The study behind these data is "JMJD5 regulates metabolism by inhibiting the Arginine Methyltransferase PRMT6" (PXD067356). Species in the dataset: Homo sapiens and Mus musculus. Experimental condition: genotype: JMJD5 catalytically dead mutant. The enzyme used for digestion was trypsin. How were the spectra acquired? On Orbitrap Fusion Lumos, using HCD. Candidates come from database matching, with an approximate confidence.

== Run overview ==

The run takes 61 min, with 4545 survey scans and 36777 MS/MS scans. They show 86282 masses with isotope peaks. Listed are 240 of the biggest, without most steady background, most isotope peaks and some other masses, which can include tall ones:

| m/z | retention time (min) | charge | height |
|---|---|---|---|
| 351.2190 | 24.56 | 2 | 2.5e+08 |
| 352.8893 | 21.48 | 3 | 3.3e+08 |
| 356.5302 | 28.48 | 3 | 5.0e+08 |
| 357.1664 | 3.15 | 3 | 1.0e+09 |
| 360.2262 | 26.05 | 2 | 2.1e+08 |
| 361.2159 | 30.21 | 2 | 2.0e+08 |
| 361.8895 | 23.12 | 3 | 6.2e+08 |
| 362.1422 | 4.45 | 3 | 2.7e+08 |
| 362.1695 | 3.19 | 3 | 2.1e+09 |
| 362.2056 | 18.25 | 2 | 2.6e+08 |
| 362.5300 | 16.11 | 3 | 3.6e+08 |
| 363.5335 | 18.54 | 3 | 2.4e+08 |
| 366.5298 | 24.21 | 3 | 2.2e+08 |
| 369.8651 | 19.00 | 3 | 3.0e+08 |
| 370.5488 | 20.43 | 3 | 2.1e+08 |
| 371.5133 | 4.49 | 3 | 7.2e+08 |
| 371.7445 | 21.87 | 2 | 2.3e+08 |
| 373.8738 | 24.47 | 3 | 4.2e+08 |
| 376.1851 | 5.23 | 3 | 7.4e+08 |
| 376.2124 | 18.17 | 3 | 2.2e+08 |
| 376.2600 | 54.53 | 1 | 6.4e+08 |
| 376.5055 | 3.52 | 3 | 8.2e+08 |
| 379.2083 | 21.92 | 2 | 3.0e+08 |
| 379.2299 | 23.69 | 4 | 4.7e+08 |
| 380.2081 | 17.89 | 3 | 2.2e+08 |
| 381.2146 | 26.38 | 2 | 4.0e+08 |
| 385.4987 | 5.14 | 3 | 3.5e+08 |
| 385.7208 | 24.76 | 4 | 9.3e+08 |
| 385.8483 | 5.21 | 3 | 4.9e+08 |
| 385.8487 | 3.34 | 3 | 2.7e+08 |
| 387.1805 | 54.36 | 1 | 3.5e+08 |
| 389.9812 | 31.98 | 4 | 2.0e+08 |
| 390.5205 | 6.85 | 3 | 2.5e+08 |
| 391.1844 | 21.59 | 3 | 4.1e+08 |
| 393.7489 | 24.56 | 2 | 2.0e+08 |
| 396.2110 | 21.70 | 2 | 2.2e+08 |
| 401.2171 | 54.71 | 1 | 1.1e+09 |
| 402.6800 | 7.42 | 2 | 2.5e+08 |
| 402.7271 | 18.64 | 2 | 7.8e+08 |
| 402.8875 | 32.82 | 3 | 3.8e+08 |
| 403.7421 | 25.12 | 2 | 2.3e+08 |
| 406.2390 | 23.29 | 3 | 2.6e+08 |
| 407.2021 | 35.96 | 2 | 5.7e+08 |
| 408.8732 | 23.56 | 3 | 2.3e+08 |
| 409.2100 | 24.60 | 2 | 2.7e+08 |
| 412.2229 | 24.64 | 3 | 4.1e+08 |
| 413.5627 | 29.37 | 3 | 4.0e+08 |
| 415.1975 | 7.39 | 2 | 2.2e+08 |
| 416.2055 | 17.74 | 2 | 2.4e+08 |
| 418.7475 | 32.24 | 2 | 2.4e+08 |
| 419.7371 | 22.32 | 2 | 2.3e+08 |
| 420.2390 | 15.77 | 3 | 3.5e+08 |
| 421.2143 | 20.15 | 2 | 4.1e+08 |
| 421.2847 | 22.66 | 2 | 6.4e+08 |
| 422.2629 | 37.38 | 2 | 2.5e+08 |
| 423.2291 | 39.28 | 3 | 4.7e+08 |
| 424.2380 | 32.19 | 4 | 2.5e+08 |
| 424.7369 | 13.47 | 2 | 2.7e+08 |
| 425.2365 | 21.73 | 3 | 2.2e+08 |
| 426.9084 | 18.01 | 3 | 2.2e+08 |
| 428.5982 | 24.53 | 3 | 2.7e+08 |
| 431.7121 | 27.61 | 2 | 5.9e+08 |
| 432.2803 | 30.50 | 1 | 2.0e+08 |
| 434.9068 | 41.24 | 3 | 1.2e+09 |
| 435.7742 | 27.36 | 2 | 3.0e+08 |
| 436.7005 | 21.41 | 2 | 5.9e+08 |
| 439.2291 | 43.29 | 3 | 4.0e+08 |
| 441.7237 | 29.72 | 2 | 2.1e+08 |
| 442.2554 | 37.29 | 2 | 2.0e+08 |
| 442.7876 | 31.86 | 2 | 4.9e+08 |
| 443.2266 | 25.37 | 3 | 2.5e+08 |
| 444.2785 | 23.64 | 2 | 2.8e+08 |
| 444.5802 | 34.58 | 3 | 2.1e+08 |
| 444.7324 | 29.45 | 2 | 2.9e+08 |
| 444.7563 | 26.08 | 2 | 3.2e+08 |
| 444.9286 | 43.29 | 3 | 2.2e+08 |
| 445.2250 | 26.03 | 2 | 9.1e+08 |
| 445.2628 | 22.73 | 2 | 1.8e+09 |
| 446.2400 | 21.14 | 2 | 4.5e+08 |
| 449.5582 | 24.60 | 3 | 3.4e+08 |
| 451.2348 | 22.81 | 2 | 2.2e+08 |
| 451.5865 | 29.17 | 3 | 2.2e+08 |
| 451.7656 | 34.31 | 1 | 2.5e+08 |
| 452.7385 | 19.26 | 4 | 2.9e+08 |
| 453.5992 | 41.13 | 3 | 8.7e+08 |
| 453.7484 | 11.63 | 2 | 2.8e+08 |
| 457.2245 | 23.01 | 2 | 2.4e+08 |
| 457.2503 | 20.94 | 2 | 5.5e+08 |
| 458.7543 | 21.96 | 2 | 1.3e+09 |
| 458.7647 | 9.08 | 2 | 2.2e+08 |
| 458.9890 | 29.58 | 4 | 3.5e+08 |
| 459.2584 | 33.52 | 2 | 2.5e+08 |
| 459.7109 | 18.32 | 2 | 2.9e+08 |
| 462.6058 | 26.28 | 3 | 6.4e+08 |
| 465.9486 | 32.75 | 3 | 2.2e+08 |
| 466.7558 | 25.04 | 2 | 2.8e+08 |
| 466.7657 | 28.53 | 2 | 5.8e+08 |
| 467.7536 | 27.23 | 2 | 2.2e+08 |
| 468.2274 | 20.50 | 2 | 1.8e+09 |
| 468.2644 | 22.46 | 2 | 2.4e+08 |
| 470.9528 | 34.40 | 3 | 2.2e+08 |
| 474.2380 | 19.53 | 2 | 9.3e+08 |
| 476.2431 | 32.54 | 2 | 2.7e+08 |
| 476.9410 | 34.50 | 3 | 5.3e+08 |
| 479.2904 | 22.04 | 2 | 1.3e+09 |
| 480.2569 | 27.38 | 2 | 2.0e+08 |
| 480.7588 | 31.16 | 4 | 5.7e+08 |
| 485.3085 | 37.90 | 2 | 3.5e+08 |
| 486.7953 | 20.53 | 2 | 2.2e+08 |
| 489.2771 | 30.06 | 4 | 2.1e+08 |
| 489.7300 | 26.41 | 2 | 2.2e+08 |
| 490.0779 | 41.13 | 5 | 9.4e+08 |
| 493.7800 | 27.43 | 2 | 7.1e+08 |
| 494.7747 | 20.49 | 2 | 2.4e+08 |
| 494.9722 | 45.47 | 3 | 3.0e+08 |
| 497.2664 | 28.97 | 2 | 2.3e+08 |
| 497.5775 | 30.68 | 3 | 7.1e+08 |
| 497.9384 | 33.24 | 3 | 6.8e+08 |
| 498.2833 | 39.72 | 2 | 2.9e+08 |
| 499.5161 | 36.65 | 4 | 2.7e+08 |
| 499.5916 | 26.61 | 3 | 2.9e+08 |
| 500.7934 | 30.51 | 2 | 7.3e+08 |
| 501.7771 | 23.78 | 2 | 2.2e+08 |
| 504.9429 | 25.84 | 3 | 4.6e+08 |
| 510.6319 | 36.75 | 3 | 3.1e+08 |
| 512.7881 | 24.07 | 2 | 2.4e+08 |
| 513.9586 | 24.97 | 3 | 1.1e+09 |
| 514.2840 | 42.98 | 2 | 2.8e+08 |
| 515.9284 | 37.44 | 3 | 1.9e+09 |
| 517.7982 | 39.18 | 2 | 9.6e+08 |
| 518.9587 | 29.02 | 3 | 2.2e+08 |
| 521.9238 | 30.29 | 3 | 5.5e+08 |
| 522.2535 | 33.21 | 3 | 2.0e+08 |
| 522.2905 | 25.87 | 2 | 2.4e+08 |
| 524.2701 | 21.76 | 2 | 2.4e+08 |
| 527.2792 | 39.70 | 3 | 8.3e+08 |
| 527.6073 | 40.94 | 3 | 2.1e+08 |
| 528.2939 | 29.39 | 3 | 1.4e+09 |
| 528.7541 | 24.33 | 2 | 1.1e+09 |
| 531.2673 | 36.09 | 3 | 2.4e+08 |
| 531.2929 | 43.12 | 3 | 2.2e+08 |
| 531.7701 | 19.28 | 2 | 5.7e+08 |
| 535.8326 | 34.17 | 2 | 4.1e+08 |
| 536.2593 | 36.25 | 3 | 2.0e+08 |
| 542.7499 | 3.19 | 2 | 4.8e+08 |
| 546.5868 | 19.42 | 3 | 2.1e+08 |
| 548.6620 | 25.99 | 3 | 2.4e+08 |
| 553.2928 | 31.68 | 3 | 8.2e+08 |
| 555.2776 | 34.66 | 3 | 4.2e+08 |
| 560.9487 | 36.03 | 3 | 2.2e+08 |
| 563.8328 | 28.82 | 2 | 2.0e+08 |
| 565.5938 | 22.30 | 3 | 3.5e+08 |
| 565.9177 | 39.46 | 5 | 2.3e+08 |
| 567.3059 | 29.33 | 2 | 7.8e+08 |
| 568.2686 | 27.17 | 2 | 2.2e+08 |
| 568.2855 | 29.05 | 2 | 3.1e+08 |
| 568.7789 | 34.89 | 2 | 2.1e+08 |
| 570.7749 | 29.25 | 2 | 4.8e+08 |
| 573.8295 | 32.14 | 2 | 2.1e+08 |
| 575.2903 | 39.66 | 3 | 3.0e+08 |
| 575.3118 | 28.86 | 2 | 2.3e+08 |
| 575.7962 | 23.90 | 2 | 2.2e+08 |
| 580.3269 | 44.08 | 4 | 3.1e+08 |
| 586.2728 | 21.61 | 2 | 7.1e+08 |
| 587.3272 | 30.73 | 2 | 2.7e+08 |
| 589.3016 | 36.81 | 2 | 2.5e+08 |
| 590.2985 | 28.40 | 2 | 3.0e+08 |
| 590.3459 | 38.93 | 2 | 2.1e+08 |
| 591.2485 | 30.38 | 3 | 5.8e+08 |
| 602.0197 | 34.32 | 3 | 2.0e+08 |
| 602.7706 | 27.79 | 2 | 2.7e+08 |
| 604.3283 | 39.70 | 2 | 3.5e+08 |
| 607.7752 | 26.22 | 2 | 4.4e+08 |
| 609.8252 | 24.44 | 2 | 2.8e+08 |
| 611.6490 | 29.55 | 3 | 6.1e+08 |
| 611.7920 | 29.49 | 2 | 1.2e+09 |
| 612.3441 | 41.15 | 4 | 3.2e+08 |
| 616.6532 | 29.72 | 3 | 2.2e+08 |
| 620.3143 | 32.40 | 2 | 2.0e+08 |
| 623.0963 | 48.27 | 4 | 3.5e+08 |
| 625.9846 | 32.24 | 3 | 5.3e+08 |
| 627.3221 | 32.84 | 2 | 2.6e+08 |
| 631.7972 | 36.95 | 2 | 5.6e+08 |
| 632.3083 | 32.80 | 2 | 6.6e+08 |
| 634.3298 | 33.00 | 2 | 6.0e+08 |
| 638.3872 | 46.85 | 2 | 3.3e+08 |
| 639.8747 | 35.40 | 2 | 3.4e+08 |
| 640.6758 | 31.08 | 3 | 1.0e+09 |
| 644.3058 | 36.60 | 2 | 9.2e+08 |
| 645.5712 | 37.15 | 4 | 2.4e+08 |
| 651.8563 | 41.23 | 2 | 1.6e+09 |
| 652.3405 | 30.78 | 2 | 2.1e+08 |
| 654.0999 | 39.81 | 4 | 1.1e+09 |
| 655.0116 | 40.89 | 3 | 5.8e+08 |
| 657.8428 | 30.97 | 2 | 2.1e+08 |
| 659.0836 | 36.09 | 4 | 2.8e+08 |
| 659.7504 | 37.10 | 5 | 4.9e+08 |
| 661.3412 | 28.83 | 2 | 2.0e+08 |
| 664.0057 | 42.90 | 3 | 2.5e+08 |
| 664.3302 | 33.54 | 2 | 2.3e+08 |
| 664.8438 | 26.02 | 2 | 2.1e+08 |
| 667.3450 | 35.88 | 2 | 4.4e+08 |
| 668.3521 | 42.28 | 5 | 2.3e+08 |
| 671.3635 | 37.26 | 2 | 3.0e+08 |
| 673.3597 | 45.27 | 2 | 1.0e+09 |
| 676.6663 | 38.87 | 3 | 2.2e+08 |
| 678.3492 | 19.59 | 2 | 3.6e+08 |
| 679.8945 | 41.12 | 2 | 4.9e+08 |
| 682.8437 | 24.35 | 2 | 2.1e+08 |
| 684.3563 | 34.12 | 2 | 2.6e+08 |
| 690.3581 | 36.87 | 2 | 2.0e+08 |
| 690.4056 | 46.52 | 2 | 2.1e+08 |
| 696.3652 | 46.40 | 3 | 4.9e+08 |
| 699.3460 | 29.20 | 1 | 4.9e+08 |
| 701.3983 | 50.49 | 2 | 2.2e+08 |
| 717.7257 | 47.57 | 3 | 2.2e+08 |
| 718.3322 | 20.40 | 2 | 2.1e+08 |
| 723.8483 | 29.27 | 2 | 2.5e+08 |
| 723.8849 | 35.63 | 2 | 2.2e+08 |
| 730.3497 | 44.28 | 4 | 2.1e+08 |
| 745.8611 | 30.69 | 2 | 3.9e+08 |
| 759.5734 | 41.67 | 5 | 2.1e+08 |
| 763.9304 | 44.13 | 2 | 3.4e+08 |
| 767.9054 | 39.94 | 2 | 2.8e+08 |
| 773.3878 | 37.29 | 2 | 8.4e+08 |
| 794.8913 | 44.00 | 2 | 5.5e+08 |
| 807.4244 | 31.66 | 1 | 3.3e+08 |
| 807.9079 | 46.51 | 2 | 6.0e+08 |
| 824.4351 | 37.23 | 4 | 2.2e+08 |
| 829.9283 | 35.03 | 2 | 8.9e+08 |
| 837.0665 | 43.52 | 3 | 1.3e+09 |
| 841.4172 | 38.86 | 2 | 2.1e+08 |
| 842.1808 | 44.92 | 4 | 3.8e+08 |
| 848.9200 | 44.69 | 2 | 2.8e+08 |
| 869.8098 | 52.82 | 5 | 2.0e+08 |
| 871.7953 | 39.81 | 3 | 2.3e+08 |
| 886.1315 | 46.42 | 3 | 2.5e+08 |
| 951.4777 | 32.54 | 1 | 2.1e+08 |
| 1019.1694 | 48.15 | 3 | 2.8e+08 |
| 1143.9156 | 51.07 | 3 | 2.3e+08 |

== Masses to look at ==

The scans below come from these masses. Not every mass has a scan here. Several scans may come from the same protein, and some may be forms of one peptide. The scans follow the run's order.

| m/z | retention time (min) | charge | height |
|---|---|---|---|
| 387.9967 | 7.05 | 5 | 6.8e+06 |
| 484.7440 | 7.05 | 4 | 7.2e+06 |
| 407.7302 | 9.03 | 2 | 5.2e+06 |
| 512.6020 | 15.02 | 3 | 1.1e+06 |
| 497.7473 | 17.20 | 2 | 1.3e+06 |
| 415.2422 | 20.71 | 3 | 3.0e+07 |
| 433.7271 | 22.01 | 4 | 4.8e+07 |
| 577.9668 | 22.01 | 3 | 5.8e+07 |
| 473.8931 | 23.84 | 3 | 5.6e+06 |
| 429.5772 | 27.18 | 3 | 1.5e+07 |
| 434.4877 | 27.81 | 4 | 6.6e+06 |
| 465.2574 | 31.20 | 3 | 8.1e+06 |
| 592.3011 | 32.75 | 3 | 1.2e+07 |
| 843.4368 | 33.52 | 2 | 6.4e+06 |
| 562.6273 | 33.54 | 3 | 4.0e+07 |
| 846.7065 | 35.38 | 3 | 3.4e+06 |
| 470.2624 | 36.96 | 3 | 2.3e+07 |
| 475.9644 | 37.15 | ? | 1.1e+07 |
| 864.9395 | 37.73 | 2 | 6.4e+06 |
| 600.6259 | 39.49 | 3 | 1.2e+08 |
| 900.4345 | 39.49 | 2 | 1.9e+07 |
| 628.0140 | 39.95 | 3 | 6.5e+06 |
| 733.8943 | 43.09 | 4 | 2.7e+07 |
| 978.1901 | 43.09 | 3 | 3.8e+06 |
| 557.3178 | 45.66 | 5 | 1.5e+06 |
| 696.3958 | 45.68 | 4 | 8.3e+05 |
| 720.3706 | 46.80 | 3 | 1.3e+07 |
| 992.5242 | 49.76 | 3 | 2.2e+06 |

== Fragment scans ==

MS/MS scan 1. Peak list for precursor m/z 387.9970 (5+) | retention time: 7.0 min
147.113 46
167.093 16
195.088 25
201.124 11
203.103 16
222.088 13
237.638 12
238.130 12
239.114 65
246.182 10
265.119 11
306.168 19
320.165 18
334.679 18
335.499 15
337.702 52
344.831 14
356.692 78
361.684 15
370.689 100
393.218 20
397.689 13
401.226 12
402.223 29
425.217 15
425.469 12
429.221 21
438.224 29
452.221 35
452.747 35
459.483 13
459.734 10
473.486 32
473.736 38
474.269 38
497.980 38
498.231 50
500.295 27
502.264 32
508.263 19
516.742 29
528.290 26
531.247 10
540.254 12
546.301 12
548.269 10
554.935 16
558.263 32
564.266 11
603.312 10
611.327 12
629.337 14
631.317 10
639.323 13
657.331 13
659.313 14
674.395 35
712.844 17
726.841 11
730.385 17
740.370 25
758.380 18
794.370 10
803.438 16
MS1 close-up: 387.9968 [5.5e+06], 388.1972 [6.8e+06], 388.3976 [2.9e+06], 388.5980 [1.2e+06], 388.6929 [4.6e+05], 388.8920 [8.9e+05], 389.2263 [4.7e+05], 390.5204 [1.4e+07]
Leading candidate: THHRAHYETEGSRGAVK
How sure: confident
Lower-ranked matches: none found
Ion assignments: y1 147.11 | b2 239.11 | y2 246.18 | y7^2+ 337.70 | b8^3+ 344.83 | b6-18^2+ 361.68 | b6^2+ 370.69 | y8-18^2+ 393.22 | y8^2+ 402.22 | b7^2+ 452.22 | y9^2+ 452.75 | int. HHRA 502.26 | y10-18^2+ 508.26 | b8^2+ 516.74 | b9-18^2+ 558.26 | b15^3+ 564.27 | b5 603.31 | y7 674.40 | b6 740.37 | y8 803.44

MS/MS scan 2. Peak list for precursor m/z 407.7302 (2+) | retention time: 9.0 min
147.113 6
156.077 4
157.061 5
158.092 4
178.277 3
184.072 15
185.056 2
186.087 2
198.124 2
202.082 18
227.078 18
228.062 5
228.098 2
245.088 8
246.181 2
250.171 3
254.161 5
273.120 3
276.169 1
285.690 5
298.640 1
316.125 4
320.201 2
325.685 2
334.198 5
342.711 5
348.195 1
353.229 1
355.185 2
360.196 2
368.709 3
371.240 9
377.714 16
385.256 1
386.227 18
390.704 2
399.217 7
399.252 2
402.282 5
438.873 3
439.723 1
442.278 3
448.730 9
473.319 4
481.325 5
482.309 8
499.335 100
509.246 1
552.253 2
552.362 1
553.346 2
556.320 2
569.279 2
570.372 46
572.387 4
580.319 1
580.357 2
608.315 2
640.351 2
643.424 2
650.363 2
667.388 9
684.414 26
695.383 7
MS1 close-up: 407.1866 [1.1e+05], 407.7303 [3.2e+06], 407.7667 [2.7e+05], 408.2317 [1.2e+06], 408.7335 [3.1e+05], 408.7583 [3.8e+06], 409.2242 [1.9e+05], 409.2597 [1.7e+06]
Leading candidate: (carb)-SNAPRVK
How sure: fairly confident
Lower-ranked matches: none found
Ion assignments: y1 147.11 | int. NA-28 158.09 | int. NA 186.09 | b2-18 227.08 | b2-17 228.06 | b2 245.09 | y2 246.18 | y4^2+ 250.17 | int. PR 254.16 | y5^2+ 285.69 | b3 316.13 | y6-17^2+ 334.20 | y6^2+ 342.71 | int. PRV 353.23 | y3-17 385.26 | p-17^2+ 399.22 | y3 402.28 | y4-18 481.33 | y4-17 482.31 | y4 499.34 | b5-17 552.25 | y5-17 553.35 | b5 569.28 | y5 570.37 | y6-17 667.39 | y6 684.41

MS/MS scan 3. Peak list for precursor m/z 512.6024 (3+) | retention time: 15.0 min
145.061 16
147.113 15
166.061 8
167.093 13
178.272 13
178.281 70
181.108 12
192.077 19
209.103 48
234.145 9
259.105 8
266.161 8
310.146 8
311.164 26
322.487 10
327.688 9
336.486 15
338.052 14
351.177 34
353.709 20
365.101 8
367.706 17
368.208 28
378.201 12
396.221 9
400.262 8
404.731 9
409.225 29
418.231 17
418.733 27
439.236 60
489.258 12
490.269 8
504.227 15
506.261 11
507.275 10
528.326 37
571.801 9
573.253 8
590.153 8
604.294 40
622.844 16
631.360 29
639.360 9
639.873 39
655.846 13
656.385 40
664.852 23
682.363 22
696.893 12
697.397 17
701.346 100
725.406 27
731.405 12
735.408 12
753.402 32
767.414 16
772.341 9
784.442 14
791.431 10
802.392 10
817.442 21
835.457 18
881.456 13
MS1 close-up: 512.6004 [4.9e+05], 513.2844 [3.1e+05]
Leading candidate: AHQRQLTPPEGSSK
How sure: confident
Lower-ranked matches: none found
Ion assignments: y1 147.11 | a2 181.11 | b2 209.10 | y2 234.15 | b5^2+ 311.16 | y7^2+ 351.18 | b6^2+ 367.71 | y4 378.20 | b7-18^2+ 409.23 | b7^2+ 418.23 | y6 604.29 | y7 701.35 | y8 802.39 | b7-18 817.44 | b7 835.46

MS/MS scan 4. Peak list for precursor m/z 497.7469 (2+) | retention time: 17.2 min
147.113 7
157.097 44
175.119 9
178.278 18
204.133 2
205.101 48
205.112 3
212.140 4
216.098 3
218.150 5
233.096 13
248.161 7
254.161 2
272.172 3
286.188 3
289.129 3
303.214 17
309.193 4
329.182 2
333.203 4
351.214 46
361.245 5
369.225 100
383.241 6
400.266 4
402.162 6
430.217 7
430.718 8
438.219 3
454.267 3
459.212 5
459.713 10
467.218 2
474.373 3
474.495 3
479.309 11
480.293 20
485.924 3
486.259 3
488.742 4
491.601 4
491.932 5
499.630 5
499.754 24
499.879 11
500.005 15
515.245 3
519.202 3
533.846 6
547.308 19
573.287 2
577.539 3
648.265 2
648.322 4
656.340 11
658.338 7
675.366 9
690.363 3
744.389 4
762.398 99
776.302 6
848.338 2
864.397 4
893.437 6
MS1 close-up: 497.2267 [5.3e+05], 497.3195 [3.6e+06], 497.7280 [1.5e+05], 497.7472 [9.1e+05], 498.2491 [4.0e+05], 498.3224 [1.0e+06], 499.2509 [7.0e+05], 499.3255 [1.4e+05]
Leading candidate: TMSQGEITK
How sure: confident
Lower-ranked matches: none found
Ion assignments: y1 147.11 | a2 205.10 | b2 233.10 | y2 248.16 | y6-18^2+ 329.18 | y3 361.25 | int. SQGE 402.16 | y8-18^2+ 438.22 | p-18^2+ 488.74 | y5 547.31 | y6-17 658.34 | y6 675.37 | y7-18 744.39 | y7 762.40 | y8 893.44

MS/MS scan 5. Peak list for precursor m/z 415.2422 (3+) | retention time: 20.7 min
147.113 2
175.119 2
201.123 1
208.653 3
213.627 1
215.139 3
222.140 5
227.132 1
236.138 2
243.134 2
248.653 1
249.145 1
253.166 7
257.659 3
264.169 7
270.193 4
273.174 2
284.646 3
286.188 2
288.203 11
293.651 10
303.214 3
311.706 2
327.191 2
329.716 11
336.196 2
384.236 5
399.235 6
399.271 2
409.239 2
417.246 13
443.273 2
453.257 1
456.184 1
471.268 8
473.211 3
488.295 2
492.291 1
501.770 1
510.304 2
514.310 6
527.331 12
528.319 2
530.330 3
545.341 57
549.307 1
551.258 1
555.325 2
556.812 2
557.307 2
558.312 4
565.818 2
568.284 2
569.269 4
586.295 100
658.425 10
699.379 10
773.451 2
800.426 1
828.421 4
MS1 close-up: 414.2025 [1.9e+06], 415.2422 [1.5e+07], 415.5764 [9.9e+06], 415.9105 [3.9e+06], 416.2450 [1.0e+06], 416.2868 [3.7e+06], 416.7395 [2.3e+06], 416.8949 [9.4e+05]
Leading candidate: LRNSDIELRK
How sure: confident
Lower-ranked matches: none found
Ion assignments: y1 147.11 | y3^2+ 208.65 | int. IE-28 215.14 | b4-18^2+ 227.13 | b4^2+ 236.14 | int. IE 243.13 | b2-17 253.17 | y4-18^2+ 264.17 | b2 270.19 | y4^2+ 273.17 | b5-18^2+ 284.65 | y2-17 286.19 | b5^2+ 293.65 | y2 303.21 | y5^2+ 329.72 | b3 384.24 | int. ELR 399.24 | y3-17 399.27 | p-18^3+ 409.24 | a4 443.27 | b4-18 453.26 | b4 471.27 | int. RNSD 473.21 | y4-18 527.33 | y4-17 528.32 | y4 545.34 | b9^2+ 549.31 | y9-18^2+ 556.81 | y9-17^2+ 557.31 | y9^2+ 565.82 | b5-18 568.28 | b5-17 569.27 | b5 586.30 | y5 658.43 | b6 699.38 | y6 773.45 | a7 800.43 | b7 828.42

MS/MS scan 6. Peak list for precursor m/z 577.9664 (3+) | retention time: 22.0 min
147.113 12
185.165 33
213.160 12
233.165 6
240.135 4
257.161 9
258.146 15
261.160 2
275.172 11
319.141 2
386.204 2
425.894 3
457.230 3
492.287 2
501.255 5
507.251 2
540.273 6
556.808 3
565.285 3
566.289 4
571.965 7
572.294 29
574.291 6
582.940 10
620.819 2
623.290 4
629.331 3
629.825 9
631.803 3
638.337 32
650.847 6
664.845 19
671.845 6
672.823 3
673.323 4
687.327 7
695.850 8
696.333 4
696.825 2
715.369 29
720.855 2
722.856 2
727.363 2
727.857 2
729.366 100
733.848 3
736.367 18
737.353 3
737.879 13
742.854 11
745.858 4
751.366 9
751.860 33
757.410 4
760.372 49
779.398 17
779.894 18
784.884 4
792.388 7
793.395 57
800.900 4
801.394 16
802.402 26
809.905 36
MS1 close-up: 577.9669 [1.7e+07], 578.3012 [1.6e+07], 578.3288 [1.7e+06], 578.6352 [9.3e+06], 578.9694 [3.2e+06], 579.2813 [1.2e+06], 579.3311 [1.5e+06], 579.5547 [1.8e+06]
Leading candidate: LVEDLRTRESEEQK
How sure: confident
Lower-ranked matches: none found
Ion assignments: y1 147.11 | a2 185.17 | b2 213.16 | y2-18 257.16 | y2-17 258.15 | y2 275.17 | y3-18 386.20 | b4 457.23 | b8^2+ 492.29 | y12^3+ 507.25 | y13^3+ 540.27 | b9^2+ 556.81 | p-18^3+ 571.97 | p-17^3+ 572.29 | y10-18^2+ 629.33 | y10-17^2+ 629.83 | y10^2+ 638.34 | b11^2+ 664.85 | y11^2+ 695.85 | b12-17^2+ 720.86 | b12^2+ 729.37 | y12-18^2+ 751.37 | y12-17^2+ 751.86 | y12^2+ 760.37 | b13-17^2+ 784.88 | b13^2+ 793.40 | y13-18^2+ 800.90 | y13-17^2+ 801.39 | y13^2+ 809.91

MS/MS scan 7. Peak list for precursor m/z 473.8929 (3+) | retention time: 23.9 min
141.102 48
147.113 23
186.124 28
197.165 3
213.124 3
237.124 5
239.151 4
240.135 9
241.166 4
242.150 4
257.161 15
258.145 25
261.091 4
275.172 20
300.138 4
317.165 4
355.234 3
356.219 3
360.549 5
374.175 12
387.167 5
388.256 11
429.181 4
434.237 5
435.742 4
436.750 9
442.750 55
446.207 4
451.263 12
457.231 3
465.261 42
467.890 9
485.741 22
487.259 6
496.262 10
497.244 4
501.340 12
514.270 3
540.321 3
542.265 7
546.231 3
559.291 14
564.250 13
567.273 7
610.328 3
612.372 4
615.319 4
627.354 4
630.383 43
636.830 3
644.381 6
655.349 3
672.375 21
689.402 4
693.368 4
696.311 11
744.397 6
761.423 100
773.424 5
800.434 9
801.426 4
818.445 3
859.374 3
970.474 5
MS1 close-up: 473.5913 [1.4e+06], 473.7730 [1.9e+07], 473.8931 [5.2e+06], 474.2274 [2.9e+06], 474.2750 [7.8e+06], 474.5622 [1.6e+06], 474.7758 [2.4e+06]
Leading candidate: QGTYGGYFRDQK
How sure: confident
Lower-ranked matches: none found
Ion assignments: y1 147.11 | y2-18 257.16 | y2-17 258.15 | y2 275.17 | y7^2+ 457.23 | p-18^3+ 467.89 | y8^2+ 485.74 | b6-18 546.23 | y9^2+ 567.27 | y5 693.37 | y8 970.47

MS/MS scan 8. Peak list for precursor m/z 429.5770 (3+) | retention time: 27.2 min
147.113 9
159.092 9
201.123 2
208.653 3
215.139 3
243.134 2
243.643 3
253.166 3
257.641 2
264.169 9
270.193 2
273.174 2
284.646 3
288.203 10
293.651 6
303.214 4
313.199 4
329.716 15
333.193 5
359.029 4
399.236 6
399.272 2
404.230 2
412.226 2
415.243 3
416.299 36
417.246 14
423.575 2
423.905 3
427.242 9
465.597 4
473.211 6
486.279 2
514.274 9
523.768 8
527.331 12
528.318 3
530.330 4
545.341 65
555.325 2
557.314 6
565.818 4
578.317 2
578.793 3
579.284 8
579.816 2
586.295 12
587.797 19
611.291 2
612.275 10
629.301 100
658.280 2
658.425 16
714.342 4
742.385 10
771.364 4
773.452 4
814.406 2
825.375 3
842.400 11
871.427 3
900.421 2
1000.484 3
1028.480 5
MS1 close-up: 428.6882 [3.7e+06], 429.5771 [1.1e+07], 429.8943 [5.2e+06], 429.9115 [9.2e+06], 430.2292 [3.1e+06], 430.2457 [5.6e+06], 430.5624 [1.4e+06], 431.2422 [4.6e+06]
Against scan 5, the neutral mass is about 43.00 Da heavier. Shared peaks include scan 5's y2, y3^2+, y4, y4^2+, y5, y5^2+, y6 and y9^2+. Moved by the same mass, divided by the ion's charge: scan 5's b2 to 313.20, b3 to 427.24, b4 to 514.27, b4^2+ to 257.64, b5 to 629.30.
Leading candidate: (carb)-LRNSDIELRK
How sure: fairly confident
Lower-ranked matches: none found
Ion assignments: y1 147.11 | y3^2+ 208.65 | int. IE-28 215.14 | int. IE 243.13 | b4^2+ 257.64 | y4-18^2+ 264.17 | int. LR 270.19 | y4^2+ 273.17 | y2 303.21 | b2 313.20 | y5^2+ 329.72 | int. ELR 399.24 | y3-17 399.27 | y3 416.30 | p-18^3+ 423.58 | p-17^3+ 423.91 | b3 427.24 | int. RNSD 473.21 | a4 486.28 | b4 514.27 | y4-18 527.33 | y4-17 528.32 | y4 545.34 | y9^2+ 565.82 | b5-18 611.29 | b5-17 612.28 | b5 629.30 | y5 658.43 | b6 742.39 | y6 773.45 | b7 871.43

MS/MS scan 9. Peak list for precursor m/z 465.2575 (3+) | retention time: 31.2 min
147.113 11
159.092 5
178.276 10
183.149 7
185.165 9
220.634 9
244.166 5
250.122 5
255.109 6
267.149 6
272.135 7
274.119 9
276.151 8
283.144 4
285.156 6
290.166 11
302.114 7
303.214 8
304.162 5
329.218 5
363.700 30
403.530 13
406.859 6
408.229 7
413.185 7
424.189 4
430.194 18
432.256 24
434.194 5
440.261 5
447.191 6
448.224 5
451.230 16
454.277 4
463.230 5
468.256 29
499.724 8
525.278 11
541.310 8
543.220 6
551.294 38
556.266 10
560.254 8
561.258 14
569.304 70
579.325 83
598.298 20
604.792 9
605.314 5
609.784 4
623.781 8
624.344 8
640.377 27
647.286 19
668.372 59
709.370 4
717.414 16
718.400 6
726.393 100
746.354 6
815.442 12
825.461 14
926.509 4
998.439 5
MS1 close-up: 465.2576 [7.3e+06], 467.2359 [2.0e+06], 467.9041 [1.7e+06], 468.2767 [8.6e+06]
Leading candidate: DRPVTVFFERK
How sure: confident
Lower-ranked matches: none found
Ion assignments: y1 147.11 | b2-17 255.11 | b2 272.14 | b5-18^2+ 276.15 | b5^2+ 285.16 | y4^2+ 290.17 | y2 303.21 | y5^2+ 363.70 | int. FFE 424.19 | y3 432.26 | a4 440.26 | b4-17 451.23 | int. RPVT 454.28 | b4 468.26 | a5 541.31 | b5-18 551.29 | b5 569.30 | y4 579.33 | a6 640.38 | b6 668.37 | y5-17 709.37 | y5 726.39 | b7 815.44 | y6 825.46 | y7 926.51

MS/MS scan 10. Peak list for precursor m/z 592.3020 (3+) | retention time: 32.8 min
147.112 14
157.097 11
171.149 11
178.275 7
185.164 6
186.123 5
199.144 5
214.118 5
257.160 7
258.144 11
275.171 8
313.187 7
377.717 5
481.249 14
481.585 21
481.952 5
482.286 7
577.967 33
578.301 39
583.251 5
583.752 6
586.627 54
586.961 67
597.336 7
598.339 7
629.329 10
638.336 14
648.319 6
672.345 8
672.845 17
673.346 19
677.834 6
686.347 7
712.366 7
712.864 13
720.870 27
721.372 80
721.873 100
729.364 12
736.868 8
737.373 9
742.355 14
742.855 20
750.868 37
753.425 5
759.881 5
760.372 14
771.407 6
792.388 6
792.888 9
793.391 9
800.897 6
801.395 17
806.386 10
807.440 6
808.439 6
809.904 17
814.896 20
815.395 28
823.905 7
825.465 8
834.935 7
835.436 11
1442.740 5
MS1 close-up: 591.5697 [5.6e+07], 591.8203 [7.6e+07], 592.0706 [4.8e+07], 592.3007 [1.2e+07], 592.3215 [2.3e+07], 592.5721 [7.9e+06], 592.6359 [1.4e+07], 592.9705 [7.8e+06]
Against scan 6, this peptide measures about 43.01 Da heavier. Shared peaks include scan 6's y1, y2, y10^2+, y12^2+ and y13^2+. Moved by the same mass, divided by the ion's charge: scan 6's b11^2+ to 686.35, b12^2+ to 750.87, b13^2+ to 814.90.
Leading candidate: (carb)-LVEDLRTRESEEQK
How sure: fairly confident
Lower-ranked matches: none found
Ion assignments: y1 147.11 | b1 157.10 | y2-18 257.16 | y2-17 258.14 | y2 275.17 | p-17^3+ 586.63 | p-17^3+ isotope 586.96 | y10-18^2+ 629.33 | y10^2+ 638.34 | b11-17^2+ 677.83 | b11^2+ 686.35 | b12-17^2+ 742.36 | b12-17^2+ isotope 742.86 | b12^2+ 750.87 | y12^2+ 760.37 | y13-18^2+ 800.90 | y13-17^2+ 801.40 | b13-17^2+ 806.39 | y13^2+ 809.90 | b13^2+ 814.90 | b13^2+ isotope 815.40

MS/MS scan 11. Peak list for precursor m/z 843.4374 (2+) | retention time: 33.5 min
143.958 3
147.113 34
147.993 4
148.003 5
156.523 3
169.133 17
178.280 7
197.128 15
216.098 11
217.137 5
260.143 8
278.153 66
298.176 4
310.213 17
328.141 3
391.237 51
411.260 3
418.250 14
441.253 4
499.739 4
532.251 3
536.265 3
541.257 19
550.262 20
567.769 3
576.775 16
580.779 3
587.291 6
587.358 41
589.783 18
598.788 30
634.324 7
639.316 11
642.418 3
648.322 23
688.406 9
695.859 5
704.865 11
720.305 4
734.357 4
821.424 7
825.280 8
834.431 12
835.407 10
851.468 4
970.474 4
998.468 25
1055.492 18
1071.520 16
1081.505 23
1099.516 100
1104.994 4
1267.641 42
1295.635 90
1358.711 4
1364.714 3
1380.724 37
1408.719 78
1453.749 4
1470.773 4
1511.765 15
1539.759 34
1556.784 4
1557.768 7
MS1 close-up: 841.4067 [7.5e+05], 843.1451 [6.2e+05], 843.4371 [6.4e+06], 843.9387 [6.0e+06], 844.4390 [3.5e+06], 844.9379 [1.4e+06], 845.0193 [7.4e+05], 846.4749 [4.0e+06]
Leading candidate: SQSQRFTYTPVLMK
How sure: confident
Lower-ranked matches: none found
Ion assignments: y1 147.11 | int. PV-28 169.13 | int. PV 197.13 | b2 216.10 | y2-18 260.14 | y2 278.15 | int. TPV 298.18 | int. PVL 310.21 | y3 391.24 | int. TPVL 411.26 | int. PVLM 441.25 | b8^2+ 499.74 | b9-18^2+ 541.26 | b9^2+ 550.26 | b5 587.29 | y5 587.36 | b10-18^2+ 589.78 | b10^2+ 598.79 | b11-18^2+ 639.32 | b11^2+ 648.32 | y6 688.41 | b12-18^2+ 695.86 | b12^2+ 704.87 | b6 734.36 | p-18^2+ 834.43 | b7 835.41 | y7 851.47 | a8 970.47 | b8 998.47 | a9 1071.52 | b9-18 1081.51 | b9 1099.52 | a11 1267.64 | b11 1295.64 | a12 1380.72 | b12 1408.72 | y12-17 1453.75 | y12 1470.77 | a13 1511.77 | b13 1539.76

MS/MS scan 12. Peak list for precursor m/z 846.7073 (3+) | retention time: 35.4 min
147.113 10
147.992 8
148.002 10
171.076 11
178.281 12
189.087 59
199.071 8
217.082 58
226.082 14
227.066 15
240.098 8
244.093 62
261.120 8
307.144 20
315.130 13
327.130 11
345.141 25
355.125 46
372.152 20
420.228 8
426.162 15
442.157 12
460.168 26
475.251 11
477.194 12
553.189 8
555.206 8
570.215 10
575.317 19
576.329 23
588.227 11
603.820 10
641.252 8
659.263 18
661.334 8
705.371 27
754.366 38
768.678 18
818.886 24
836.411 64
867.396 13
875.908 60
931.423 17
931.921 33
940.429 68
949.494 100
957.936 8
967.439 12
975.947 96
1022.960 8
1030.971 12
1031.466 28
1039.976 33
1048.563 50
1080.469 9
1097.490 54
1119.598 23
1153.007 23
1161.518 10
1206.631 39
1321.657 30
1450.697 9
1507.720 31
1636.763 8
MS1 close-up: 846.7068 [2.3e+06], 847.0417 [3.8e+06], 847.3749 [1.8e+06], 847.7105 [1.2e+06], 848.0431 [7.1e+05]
Leading candidate: SEQDQAENEGEDSAVLMERLC(cam)K
How sure: confident
Lower-ranked matches: none found
Ion assignments: y1 147.11 | a2 189.09 | b2-18 199.07 | b2 217.08 | int. QD 244.09 | y2 307.14 | int. DQA 315.13 | b3-18 327.13 | b3 345.14 | int. QDQ 372.15 | y3 420.23 | b4-18 442.16 | b4 460.17 | y7^2+ 475.25 | b5-18 570.22 | y4 576.33 | b5 588.23 | y10^2+ 603.82 | b6-18 641.25 | b6 659.26 | y11^2+ 661.33 | y5 705.37 | y13^2+ 754.37 | y14^2+ 818.89 | y6 836.41 | y15-17^2+ 867.40 | y15^2+ 875.91 | y16-18^2+ 931.42 | y16-17^2+ 931.92 | y16^2+ 940.43 | y7 949.49 | y17-17^2+ 967.44 | y17^2+ 975.95 | y18-18^2+ 1030.97 | y18-17^2+ 1031.47 | y18^2+ 1039.98 | y8 1048.56 | y19^2+ 1097.49 | y9 1119.60 | y20-17^2+ 1153.01 | y20^2+ 1161.52 | y10 1206.63 | y11 1321.66 | y12 1450.70 | y13 1507.72 | y14 1636.76

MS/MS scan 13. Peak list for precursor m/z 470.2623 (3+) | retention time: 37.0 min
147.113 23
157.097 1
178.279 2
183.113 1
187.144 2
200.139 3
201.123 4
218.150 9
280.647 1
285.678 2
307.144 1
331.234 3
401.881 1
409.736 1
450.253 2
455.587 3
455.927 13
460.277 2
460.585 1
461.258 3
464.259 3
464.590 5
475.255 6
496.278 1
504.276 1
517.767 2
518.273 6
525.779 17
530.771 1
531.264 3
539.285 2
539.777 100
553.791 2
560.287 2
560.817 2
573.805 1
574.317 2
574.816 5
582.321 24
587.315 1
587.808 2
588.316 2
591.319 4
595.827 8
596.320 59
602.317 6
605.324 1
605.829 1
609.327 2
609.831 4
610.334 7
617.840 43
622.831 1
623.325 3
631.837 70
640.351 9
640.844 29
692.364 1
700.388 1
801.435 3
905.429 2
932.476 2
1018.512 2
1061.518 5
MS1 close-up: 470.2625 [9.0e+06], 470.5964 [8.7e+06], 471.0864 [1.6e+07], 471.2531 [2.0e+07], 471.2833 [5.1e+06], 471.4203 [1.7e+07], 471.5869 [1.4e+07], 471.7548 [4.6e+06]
Leading candidate: (carb)-ITRRFTMELAK
How sure: leaning
Lower-ranked matches: none found
Ion assignments: y1 147.11 | b1 157.10 | y2-18 200.14 | y2-17 201.12 | y2 218.15 | b4^2+ 285.68 | y3 331.23 | b6^2+ 409.74 | y4 460.28 | p-18^3+ 464.26 | p-17^3+ 464.59 | b7^2+ 475.26 | b8-18^2+ 530.77 | b8-17^2+ 531.26 | b8^2+ 539.78 | b9-18^2+ 587.32 | b9-17^2+ 587.81 | y5 591.32 | b9^2+ 596.32 | y10-18^2+ 617.84 | b10-18^2+ 622.83 | b10-17^2+ 623.33 | b10^2+ 631.84 | y6 692.36 | b5-17 700.39 | b6-17 801.44 | b7-17 932.48 | b8-17 1061.52

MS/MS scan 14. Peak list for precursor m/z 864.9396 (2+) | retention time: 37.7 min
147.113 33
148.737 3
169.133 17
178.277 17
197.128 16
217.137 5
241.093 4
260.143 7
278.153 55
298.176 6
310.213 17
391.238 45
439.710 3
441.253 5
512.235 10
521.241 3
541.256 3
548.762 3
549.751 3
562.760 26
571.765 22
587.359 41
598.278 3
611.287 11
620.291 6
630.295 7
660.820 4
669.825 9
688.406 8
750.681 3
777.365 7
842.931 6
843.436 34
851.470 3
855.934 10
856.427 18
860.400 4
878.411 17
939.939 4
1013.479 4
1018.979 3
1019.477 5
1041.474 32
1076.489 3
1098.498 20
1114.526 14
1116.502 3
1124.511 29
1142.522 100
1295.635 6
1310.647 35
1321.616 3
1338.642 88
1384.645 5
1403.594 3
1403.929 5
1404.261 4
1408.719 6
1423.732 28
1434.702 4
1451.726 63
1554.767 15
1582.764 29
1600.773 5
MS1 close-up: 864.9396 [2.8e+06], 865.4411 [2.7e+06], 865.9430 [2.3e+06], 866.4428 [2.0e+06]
Compared with scan 11, the neutral mass is about 43.00 Da heavier. Recurring here: scan 11's y1, y2, y3, y5, y6 and y7. Moved by the same mass, divided by the ion's charge: that scan's b5 to 630.30, b6 to 777.37, b7 to 878.41, b8 to 1041.47, b8^2+ to 521.24.
Leading candidate: (carb)-SQSQRFTYTPVLMK
How sure: fairly confident
Lower-ranked matches: none found
Ion assignments: y1 147.11 | int. PV-28 169.13 | int. PV 197.13 | b2-18 241.09 | y2-18 260.14 | y2 278.15 | int. TPV 298.18 | int. PVL 310.21 | y3 391.24 | b7^2+ 439.71 | int. PVLM 441.25 | b8-18^2+ 512.24 | b8^2+ 521.24 | b9-18^2+ 562.76 | b9^2+ 571.77 | y5 587.36 | b10-18^2+ 611.29 | b10^2+ 620.29 | b5 630.30 | b11-18^2+ 660.82 | b11^2+ 669.83 | y6 688.41 | b6 777.37 | y7 851.47 | p-18^2+ 855.93 | p-17^2+ 856.43 | b7-18 860.40 | b7 878.41 | a8 1013.48 | b8 1041.47 | a9 1114.53 | b9-18 1124.51 | b9 1142.52 | a11 1310.65 | b11-17 1321.62 | b11 1338.64 | a12 1423.73 | b12-17 1434.70 | b12 1451.73 | a13 1554.77 | b13 1582.76

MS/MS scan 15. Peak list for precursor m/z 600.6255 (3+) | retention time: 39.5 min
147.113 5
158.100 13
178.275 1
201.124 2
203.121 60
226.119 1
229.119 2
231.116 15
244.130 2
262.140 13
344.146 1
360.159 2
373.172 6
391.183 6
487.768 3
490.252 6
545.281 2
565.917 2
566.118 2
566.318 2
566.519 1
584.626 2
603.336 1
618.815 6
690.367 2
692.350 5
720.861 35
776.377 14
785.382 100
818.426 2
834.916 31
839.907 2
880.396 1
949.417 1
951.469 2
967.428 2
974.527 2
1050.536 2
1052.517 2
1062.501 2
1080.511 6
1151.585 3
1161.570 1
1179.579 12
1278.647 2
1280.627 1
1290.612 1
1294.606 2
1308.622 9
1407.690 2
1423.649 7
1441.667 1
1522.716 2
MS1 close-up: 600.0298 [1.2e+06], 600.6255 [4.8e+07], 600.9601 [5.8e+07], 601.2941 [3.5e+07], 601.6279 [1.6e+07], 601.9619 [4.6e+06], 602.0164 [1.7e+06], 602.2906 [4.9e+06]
Leading candidate: MVEGFFDRGASIVEDK
How sure: confident
Lower-ranked matches: none found
Ion assignments: y1 147.11 | int. SI 201.12 | a2 203.12 | int. VE 229.12 | b2 231.12 | y2-18 244.13 | y2 262.14 | int. VED 344.15 | b3 360.16 | y3-18 373.17 | y3 391.18 | y9^2+ 487.77 | y4 490.25 | y10^2+ 545.28 | y5 603.34 | y11^2+ 618.82 | y6 690.37 | y12^2+ 692.35 | y13^2+ 720.86 | y14-18^2+ 776.38 | y14^2+ 785.38 | y8 818.43 | y15^2+ 834.92 | y9 974.53

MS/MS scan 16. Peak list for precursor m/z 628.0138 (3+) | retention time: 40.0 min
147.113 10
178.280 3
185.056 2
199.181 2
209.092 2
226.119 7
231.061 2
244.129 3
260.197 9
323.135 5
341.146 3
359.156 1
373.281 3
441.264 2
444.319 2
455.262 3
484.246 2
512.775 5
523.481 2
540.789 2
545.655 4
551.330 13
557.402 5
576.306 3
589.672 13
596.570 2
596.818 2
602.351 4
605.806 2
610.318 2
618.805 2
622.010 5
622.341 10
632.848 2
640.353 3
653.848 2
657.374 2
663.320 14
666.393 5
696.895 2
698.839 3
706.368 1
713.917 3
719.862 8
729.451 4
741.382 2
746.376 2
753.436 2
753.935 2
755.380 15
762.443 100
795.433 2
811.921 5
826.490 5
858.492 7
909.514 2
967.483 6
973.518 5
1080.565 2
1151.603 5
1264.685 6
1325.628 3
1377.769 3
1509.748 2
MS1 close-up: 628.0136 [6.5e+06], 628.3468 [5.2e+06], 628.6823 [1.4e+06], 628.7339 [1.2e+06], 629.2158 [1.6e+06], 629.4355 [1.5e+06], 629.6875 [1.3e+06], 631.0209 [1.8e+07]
Leading candidate: DDKPIRALDEGDIALLK
How sure: confident
Lower-ranked matches: none found
Ion assignments: y1 147.11 | b2 231.06 | int. DK 244.13 | y2 260.20 | b3-18 341.15 | b3 359.16 | y3 373.28 | y4 444.32 | b8^2+ 455.26 | b9^2+ 512.78 | y15^3+ 551.33 | y5 557.40 | y16^3+ 589.67 | b11^2+ 605.81 | p-18^3+ 622.01 | p-17^3+ 622.34 | y12^2+ 657.37 | b12^2+ 663.32 | int. PIRALD 666.39 | y13^2+ 713.92 | b13^2+ 719.86 | y7 729.45 | b14-18^2+ 746.38 | y14-18^2+ 753.44 | y14-17^2+ 753.94 | b14^2+ 755.38 | y14^2+ 762.44 | b15^2+ 811.92 | y15^2+ 826.49 | y8 858.49 | b8 909.51 | y9 973.52 | b12 1325.63 | b14 1509.75

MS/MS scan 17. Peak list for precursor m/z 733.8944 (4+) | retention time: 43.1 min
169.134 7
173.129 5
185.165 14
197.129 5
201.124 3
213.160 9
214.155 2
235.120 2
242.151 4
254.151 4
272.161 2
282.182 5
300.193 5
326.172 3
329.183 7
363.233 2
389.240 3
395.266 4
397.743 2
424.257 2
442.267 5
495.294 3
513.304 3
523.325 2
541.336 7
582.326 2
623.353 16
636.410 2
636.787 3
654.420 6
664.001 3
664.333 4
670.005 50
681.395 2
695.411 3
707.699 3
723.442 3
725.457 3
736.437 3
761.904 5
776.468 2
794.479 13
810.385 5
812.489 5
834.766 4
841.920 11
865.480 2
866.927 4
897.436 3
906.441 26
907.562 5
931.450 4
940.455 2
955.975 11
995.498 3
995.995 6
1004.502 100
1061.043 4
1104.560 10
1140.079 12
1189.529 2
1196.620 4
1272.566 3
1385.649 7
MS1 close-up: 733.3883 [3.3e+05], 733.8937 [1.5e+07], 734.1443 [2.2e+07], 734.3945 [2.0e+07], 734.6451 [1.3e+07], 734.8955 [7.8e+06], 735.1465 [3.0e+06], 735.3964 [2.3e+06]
Leading candidate: VLSLQIASIPVEC(cam)SQRSAQELPHIEK
How sure: confident
Lower-ranked matches: none found
Ion assignments: int. PV-28 169.13 | int. LS-28 173.13 | a2 185.17 | int. PV 197.13 | int. LS 201.12 | b2 213.16 | int. LQ-28 214.16 | int. PH 235.12 | int. LQ 242.15 | int. IAS-18 254.15 | int. IAS 272.16 | b3-18 282.18 | b3 300.19 | int. PVE 326.17 | int. SLQ 329.18 | y3 389.24 | b4-18 395.27 | int. LSLQ 442.27 | b5-18 523.33 | b5 541.34 | y5 623.35 | b6-18 636.41 | b6 654.42 | y17^3+ 670.01 | y18^3+ 707.70 | b7 725.46 | y6 736.44 | y13^2+ 761.90 | b8-18 794.48 | b8 812.49 | y14^2+ 841.92 | y7 865.48 | y15-18^2+ 897.44 | y15^2+ 906.44 | b9-18 907.56 | y16^2+ 955.98 | y17-18^2+ 995.50 | y17-17^2+ 996.00 | y17^2+ 1004.50 | y18^2+ 1061.04 | y19^2+ 1104.56 | y20^2+ 1140.08 | y21^2+ 1196.62

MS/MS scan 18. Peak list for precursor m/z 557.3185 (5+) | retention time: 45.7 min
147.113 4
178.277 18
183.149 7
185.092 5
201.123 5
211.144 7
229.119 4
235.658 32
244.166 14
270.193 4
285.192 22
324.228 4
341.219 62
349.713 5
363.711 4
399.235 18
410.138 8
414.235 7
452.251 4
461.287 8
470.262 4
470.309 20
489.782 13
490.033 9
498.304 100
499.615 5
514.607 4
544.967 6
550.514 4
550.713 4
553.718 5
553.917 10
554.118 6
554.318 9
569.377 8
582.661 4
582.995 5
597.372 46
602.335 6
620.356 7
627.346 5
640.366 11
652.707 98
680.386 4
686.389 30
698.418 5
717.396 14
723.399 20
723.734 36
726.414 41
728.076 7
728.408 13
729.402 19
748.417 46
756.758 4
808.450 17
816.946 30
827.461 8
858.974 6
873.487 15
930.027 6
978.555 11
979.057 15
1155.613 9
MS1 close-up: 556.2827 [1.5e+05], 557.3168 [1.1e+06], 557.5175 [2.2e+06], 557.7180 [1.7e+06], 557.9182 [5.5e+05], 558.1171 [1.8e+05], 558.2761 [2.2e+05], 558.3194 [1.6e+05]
Leading candidate: LREVVETPLLHPERFVNLGIEPPK
How sure: confident
Lower-ranked matches: none found
Ion assignments: y1 147.11 | int. PL-28 183.15 | int. EV-28 201.12 | int. PL 211.14 | int. EV 229.12 | y2 244.17 | b2 270.19 | int. PLL 324.23 | y3 341.22 | b6^2+ 363.71 | b3 399.24 | b7^2+ 414.24 | y4-18 452.25 | int. PLLH 461.29 | y4 470.26 | a4 470.31 | b4 498.30 | y14^3+ 544.97 | p-18^5+ 553.72 | p-17^5+ 553.92 | p-17^5+ isotope 554.12 | p-17^5+ 2nd isotope 554.32 | a5 569.38 | y15^3+ 582.66 | y15^3+ isotope 583.00 | b5 597.37 | y16^3+ 620.36 | y6 640.37 | y17^3+ 652.71 | y18^3+ 686.39 | a6 698.42 | b6 726.41 | y19^3+ 729.40 | y13^2+ 748.42 | y14^2+ 816.95 | b7 827.46 | y15^2+ 873.49 | y16^2+ 930.03 | y17^2+ 978.56 | y17^2+ isotope 979.06

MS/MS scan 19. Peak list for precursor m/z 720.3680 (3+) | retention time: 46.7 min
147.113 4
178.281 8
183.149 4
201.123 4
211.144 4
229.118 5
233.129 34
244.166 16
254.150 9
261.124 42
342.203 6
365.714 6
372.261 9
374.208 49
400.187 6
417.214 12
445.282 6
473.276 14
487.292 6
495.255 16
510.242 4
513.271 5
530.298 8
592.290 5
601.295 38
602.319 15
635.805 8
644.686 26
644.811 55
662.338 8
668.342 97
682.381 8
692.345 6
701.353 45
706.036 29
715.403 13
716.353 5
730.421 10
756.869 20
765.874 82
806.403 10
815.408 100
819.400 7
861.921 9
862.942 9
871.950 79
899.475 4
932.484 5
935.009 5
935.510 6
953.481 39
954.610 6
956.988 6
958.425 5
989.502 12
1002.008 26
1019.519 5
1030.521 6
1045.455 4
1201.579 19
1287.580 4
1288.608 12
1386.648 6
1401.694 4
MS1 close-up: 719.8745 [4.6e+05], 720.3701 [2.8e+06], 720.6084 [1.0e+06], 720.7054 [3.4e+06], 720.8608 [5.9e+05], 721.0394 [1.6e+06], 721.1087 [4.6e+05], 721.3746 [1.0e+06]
Leading candidate: (carb)-LPYLVELSPDGSDSRDKPK
How sure: tentative
Lower-ranked matches: none found
Ion assignments: y1 147.11 | int. LS 201.12 | int. VE 229.12 | int. PY-28 233.13 | y2 244.17 | b2 254.15 | int. PY 261.12 | int. LVE 342.20 | y6^2+ 365.71 | y3 372.26 | int. PYL 374.21 | b3 417.21 | int. PYLV 473.28 | y4 487.29 | y9^2+ 495.26 | b4 530.30 | y11-18^2+ 592.29 | y11^2+ 601.30 | int. PYLVE 602.32 | y12-18^2+ 635.81 | y12^2+ 644.81 | y18^3+ 668.34 | y13-18^2+ 692.35 | y13^2+ 701.35 | int. PYLVEL 715.40 | y6 730.42 | y14-18^2+ 756.87 | y14^2+ 765.87 | y15-18^2+ 806.40 | y15^2+ 815.41 | y16-18^2+ 862.94 | y16^2+ 871.95 | y8 932.48 | y17^2+ 953.48 | y9 989.50 | y18^2+ 1002.01 | y11 1201.58 | y12 1288.61 | y13 1401.69

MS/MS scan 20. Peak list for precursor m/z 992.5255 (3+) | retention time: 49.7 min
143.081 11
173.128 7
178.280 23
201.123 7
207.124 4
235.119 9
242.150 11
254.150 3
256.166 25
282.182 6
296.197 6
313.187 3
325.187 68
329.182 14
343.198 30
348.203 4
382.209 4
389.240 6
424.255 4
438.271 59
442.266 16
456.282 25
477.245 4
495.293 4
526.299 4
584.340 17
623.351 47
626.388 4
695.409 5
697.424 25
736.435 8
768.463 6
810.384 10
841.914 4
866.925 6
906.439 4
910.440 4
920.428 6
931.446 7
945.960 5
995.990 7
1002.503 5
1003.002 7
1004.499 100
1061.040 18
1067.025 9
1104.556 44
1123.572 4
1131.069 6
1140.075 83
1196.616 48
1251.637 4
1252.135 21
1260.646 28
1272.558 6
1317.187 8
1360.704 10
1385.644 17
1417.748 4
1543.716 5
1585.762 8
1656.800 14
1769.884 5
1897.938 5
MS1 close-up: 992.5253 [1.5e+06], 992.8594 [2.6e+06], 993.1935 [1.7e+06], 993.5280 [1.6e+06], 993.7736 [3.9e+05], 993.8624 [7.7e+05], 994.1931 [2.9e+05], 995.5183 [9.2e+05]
Relative to scan 17, the neutral mass is about 43.01 Da heavier. Recurring here: scan 17's y6, y14^2+, y15^2+, y17^2+, y18^2+, y19^2+, y20^2+ and y21^2+. Moved by the same mass: that scan's b2 to 256.17, b3 to 343.20, b5 to 584.34, b6 to 697.42, b7 to 768.46.
Leading candidate: (carb)-VLSLQIASIPVEC(cam)SQRSAQELPHIEK
How sure: fairly confident
Lower-ranked matches: none found
Ion assignments: b1 143.08 | int. LS-28 173.13 | int. LS 201.12 | int. PH-28 207.12 | int. PH 235.12 | int. LQ 242.15 | b2 256.17 | int. QIA 313.19 | b3-18 325.19 | int. SLQ 329.18 | b3 343.20 | int. LPH 348.20 | y3 389.24 | b4-18 438.27 | int. LSLQ 442.27 | b4 456.28 | int. ELPH 477.25 | y4 526.30 | b5 584.34 | y5 623.35 | b6 697.42 | y6 736.44 | b7 768.46 | y14^2+ 841.91 | y15^2+ 906.44 | y17-17^2+ 995.99 | y17^2+ 1004.50 | y18^2+ 1061.04 | y19^2+ 1104.56 | y20-18^2+ 1131.07 | y20^2+ 1140.08 | y21^2+ 1196.62 | y22-18^2+ 1251.64 | y22-17^2+ 1252.14 | y22^2+ 1260.65 | y23^2+ 1317.19 | y24^2+ 1360.70 | y12-18 1417.75

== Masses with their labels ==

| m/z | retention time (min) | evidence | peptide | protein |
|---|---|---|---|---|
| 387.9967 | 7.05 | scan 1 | THHRAHYETEGSRGAVK | NFATC3 |
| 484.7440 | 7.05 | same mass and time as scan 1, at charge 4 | THHRAHYETEGSRGAVK | NFATC3 |
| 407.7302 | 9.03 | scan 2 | (carb)-SNAPRVK | GLUD1 (or a close relative) |
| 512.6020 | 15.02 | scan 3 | AHQRQLTPPEGSSK | EIF3CL (or a close relative) |
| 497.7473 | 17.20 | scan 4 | TMSQGEITK | MYO9A |
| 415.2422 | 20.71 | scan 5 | LRNSDIELRK | NFATC3 (or a close relative) |
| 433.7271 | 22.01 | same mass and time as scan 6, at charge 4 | LVEDLRTRESEEQK | GLUD1 |
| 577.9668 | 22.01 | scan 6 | LVEDLRTRESEEQK | GLUD1 |
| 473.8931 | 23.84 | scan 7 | QGTYGGYFRDQK | EIF3CL (or a close relative) |
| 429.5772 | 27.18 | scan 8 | (carb)-LRNSDIELRK | NFATC3 (or a close relative) |
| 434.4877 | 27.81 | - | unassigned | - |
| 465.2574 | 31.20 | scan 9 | DRPVTVFFERK | MYO9A |
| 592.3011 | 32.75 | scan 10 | (carb)-LVEDLRTRESEEQK | GLUD1 |
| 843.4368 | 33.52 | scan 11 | SQSQRFTYTPVLMK | NFATC3 |
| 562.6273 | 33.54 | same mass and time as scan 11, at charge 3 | SQSQRFTYTPVLMK | NFATC3 |
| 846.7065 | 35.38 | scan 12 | SEQDQAENEGEDSAVLMERLC(cam)K | EIF3CL (or a close relative) |
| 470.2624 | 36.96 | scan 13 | (carb)-ITRRFTMELAK (uncertain) | GLUD1 (or a close relative), if the peptide is right |
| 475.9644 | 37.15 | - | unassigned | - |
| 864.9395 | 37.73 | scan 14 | (carb)-SQSQRFTYTPVLMK | NFATC3 |
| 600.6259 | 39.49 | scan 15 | MVEGFFDRGASIVEDK | GLUD1 (or a close relative) |
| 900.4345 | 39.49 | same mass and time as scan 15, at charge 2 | MVEGFFDRGASIVEDK | GLUD1 (or a close relative) |
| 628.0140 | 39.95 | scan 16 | DDKPIRALDEGDIALLK | PSMC2 |
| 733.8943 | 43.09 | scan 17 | VLSLQIASIPVEC(cam)SQRSAQELPHIEK | NFATC3 |
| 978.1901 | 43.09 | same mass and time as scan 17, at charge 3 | VLSLQIASIPVEC(cam)SQRSAQELPHIEK | NFATC3 |
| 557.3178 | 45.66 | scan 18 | LREVVETPLLHPERFVNLGIEPPK | PSMC2 |
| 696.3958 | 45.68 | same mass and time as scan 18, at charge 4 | LREVVETPLLHPERFVNLGIEPPK | PSMC2 |
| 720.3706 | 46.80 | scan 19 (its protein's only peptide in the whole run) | (carb)-LPYLVELSPDGSDSRDKPK (uncertain) | AFDN (or a close relative), if the peptide is right (rests on one peptide) |
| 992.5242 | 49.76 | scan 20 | (carb)-VLSLQIASIPVEC(cam)SQRSAQELPHIEK | NFATC3 |

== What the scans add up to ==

- Scans 1, 5, 8, 11, 14, 17 and 20: 4 peptides of Nuclear factor of activated T-cells, cytoplasmic 3 (NFATC3, Q12968). These scans cover residues 441-457, 543-552, 579-604 and 690-703 of its 1075 residues. 1 of the peptides could also come from a close relative.
- Scans 2, 6, 10 and 15: 3 peptides of Glutamate dehydrogenase 1, mitochondrial (GLUD1, P00367). These scans cover residues 69-98 and 391-397 of its 558 residues. 2 of the peptides could also come from a close relative. Scan 13 may belong here too.
- Scans 3, 7 and 12: 3 peptides of Eukaryotic translation initiation factor 3 subunit C-like protein (EIF3CL, B5ME19). These scans cover residues 519-554 and 879-890 of its 914 residues. Each could also come from a close relative.
- Scans 4 and 9: 2 peptides of Unconventional myosin-IXa (MYO9A, B2RTY4). These scans cover residues 1598-1608 and 1731-1739 of its 2548 residues.
- Scans 16 and 18: 2 peptides of 26S proteasome regulatory subunit 7 (PSMC2, P35998). These scans cover residues 18-34 and 187-210 of its 433 residues.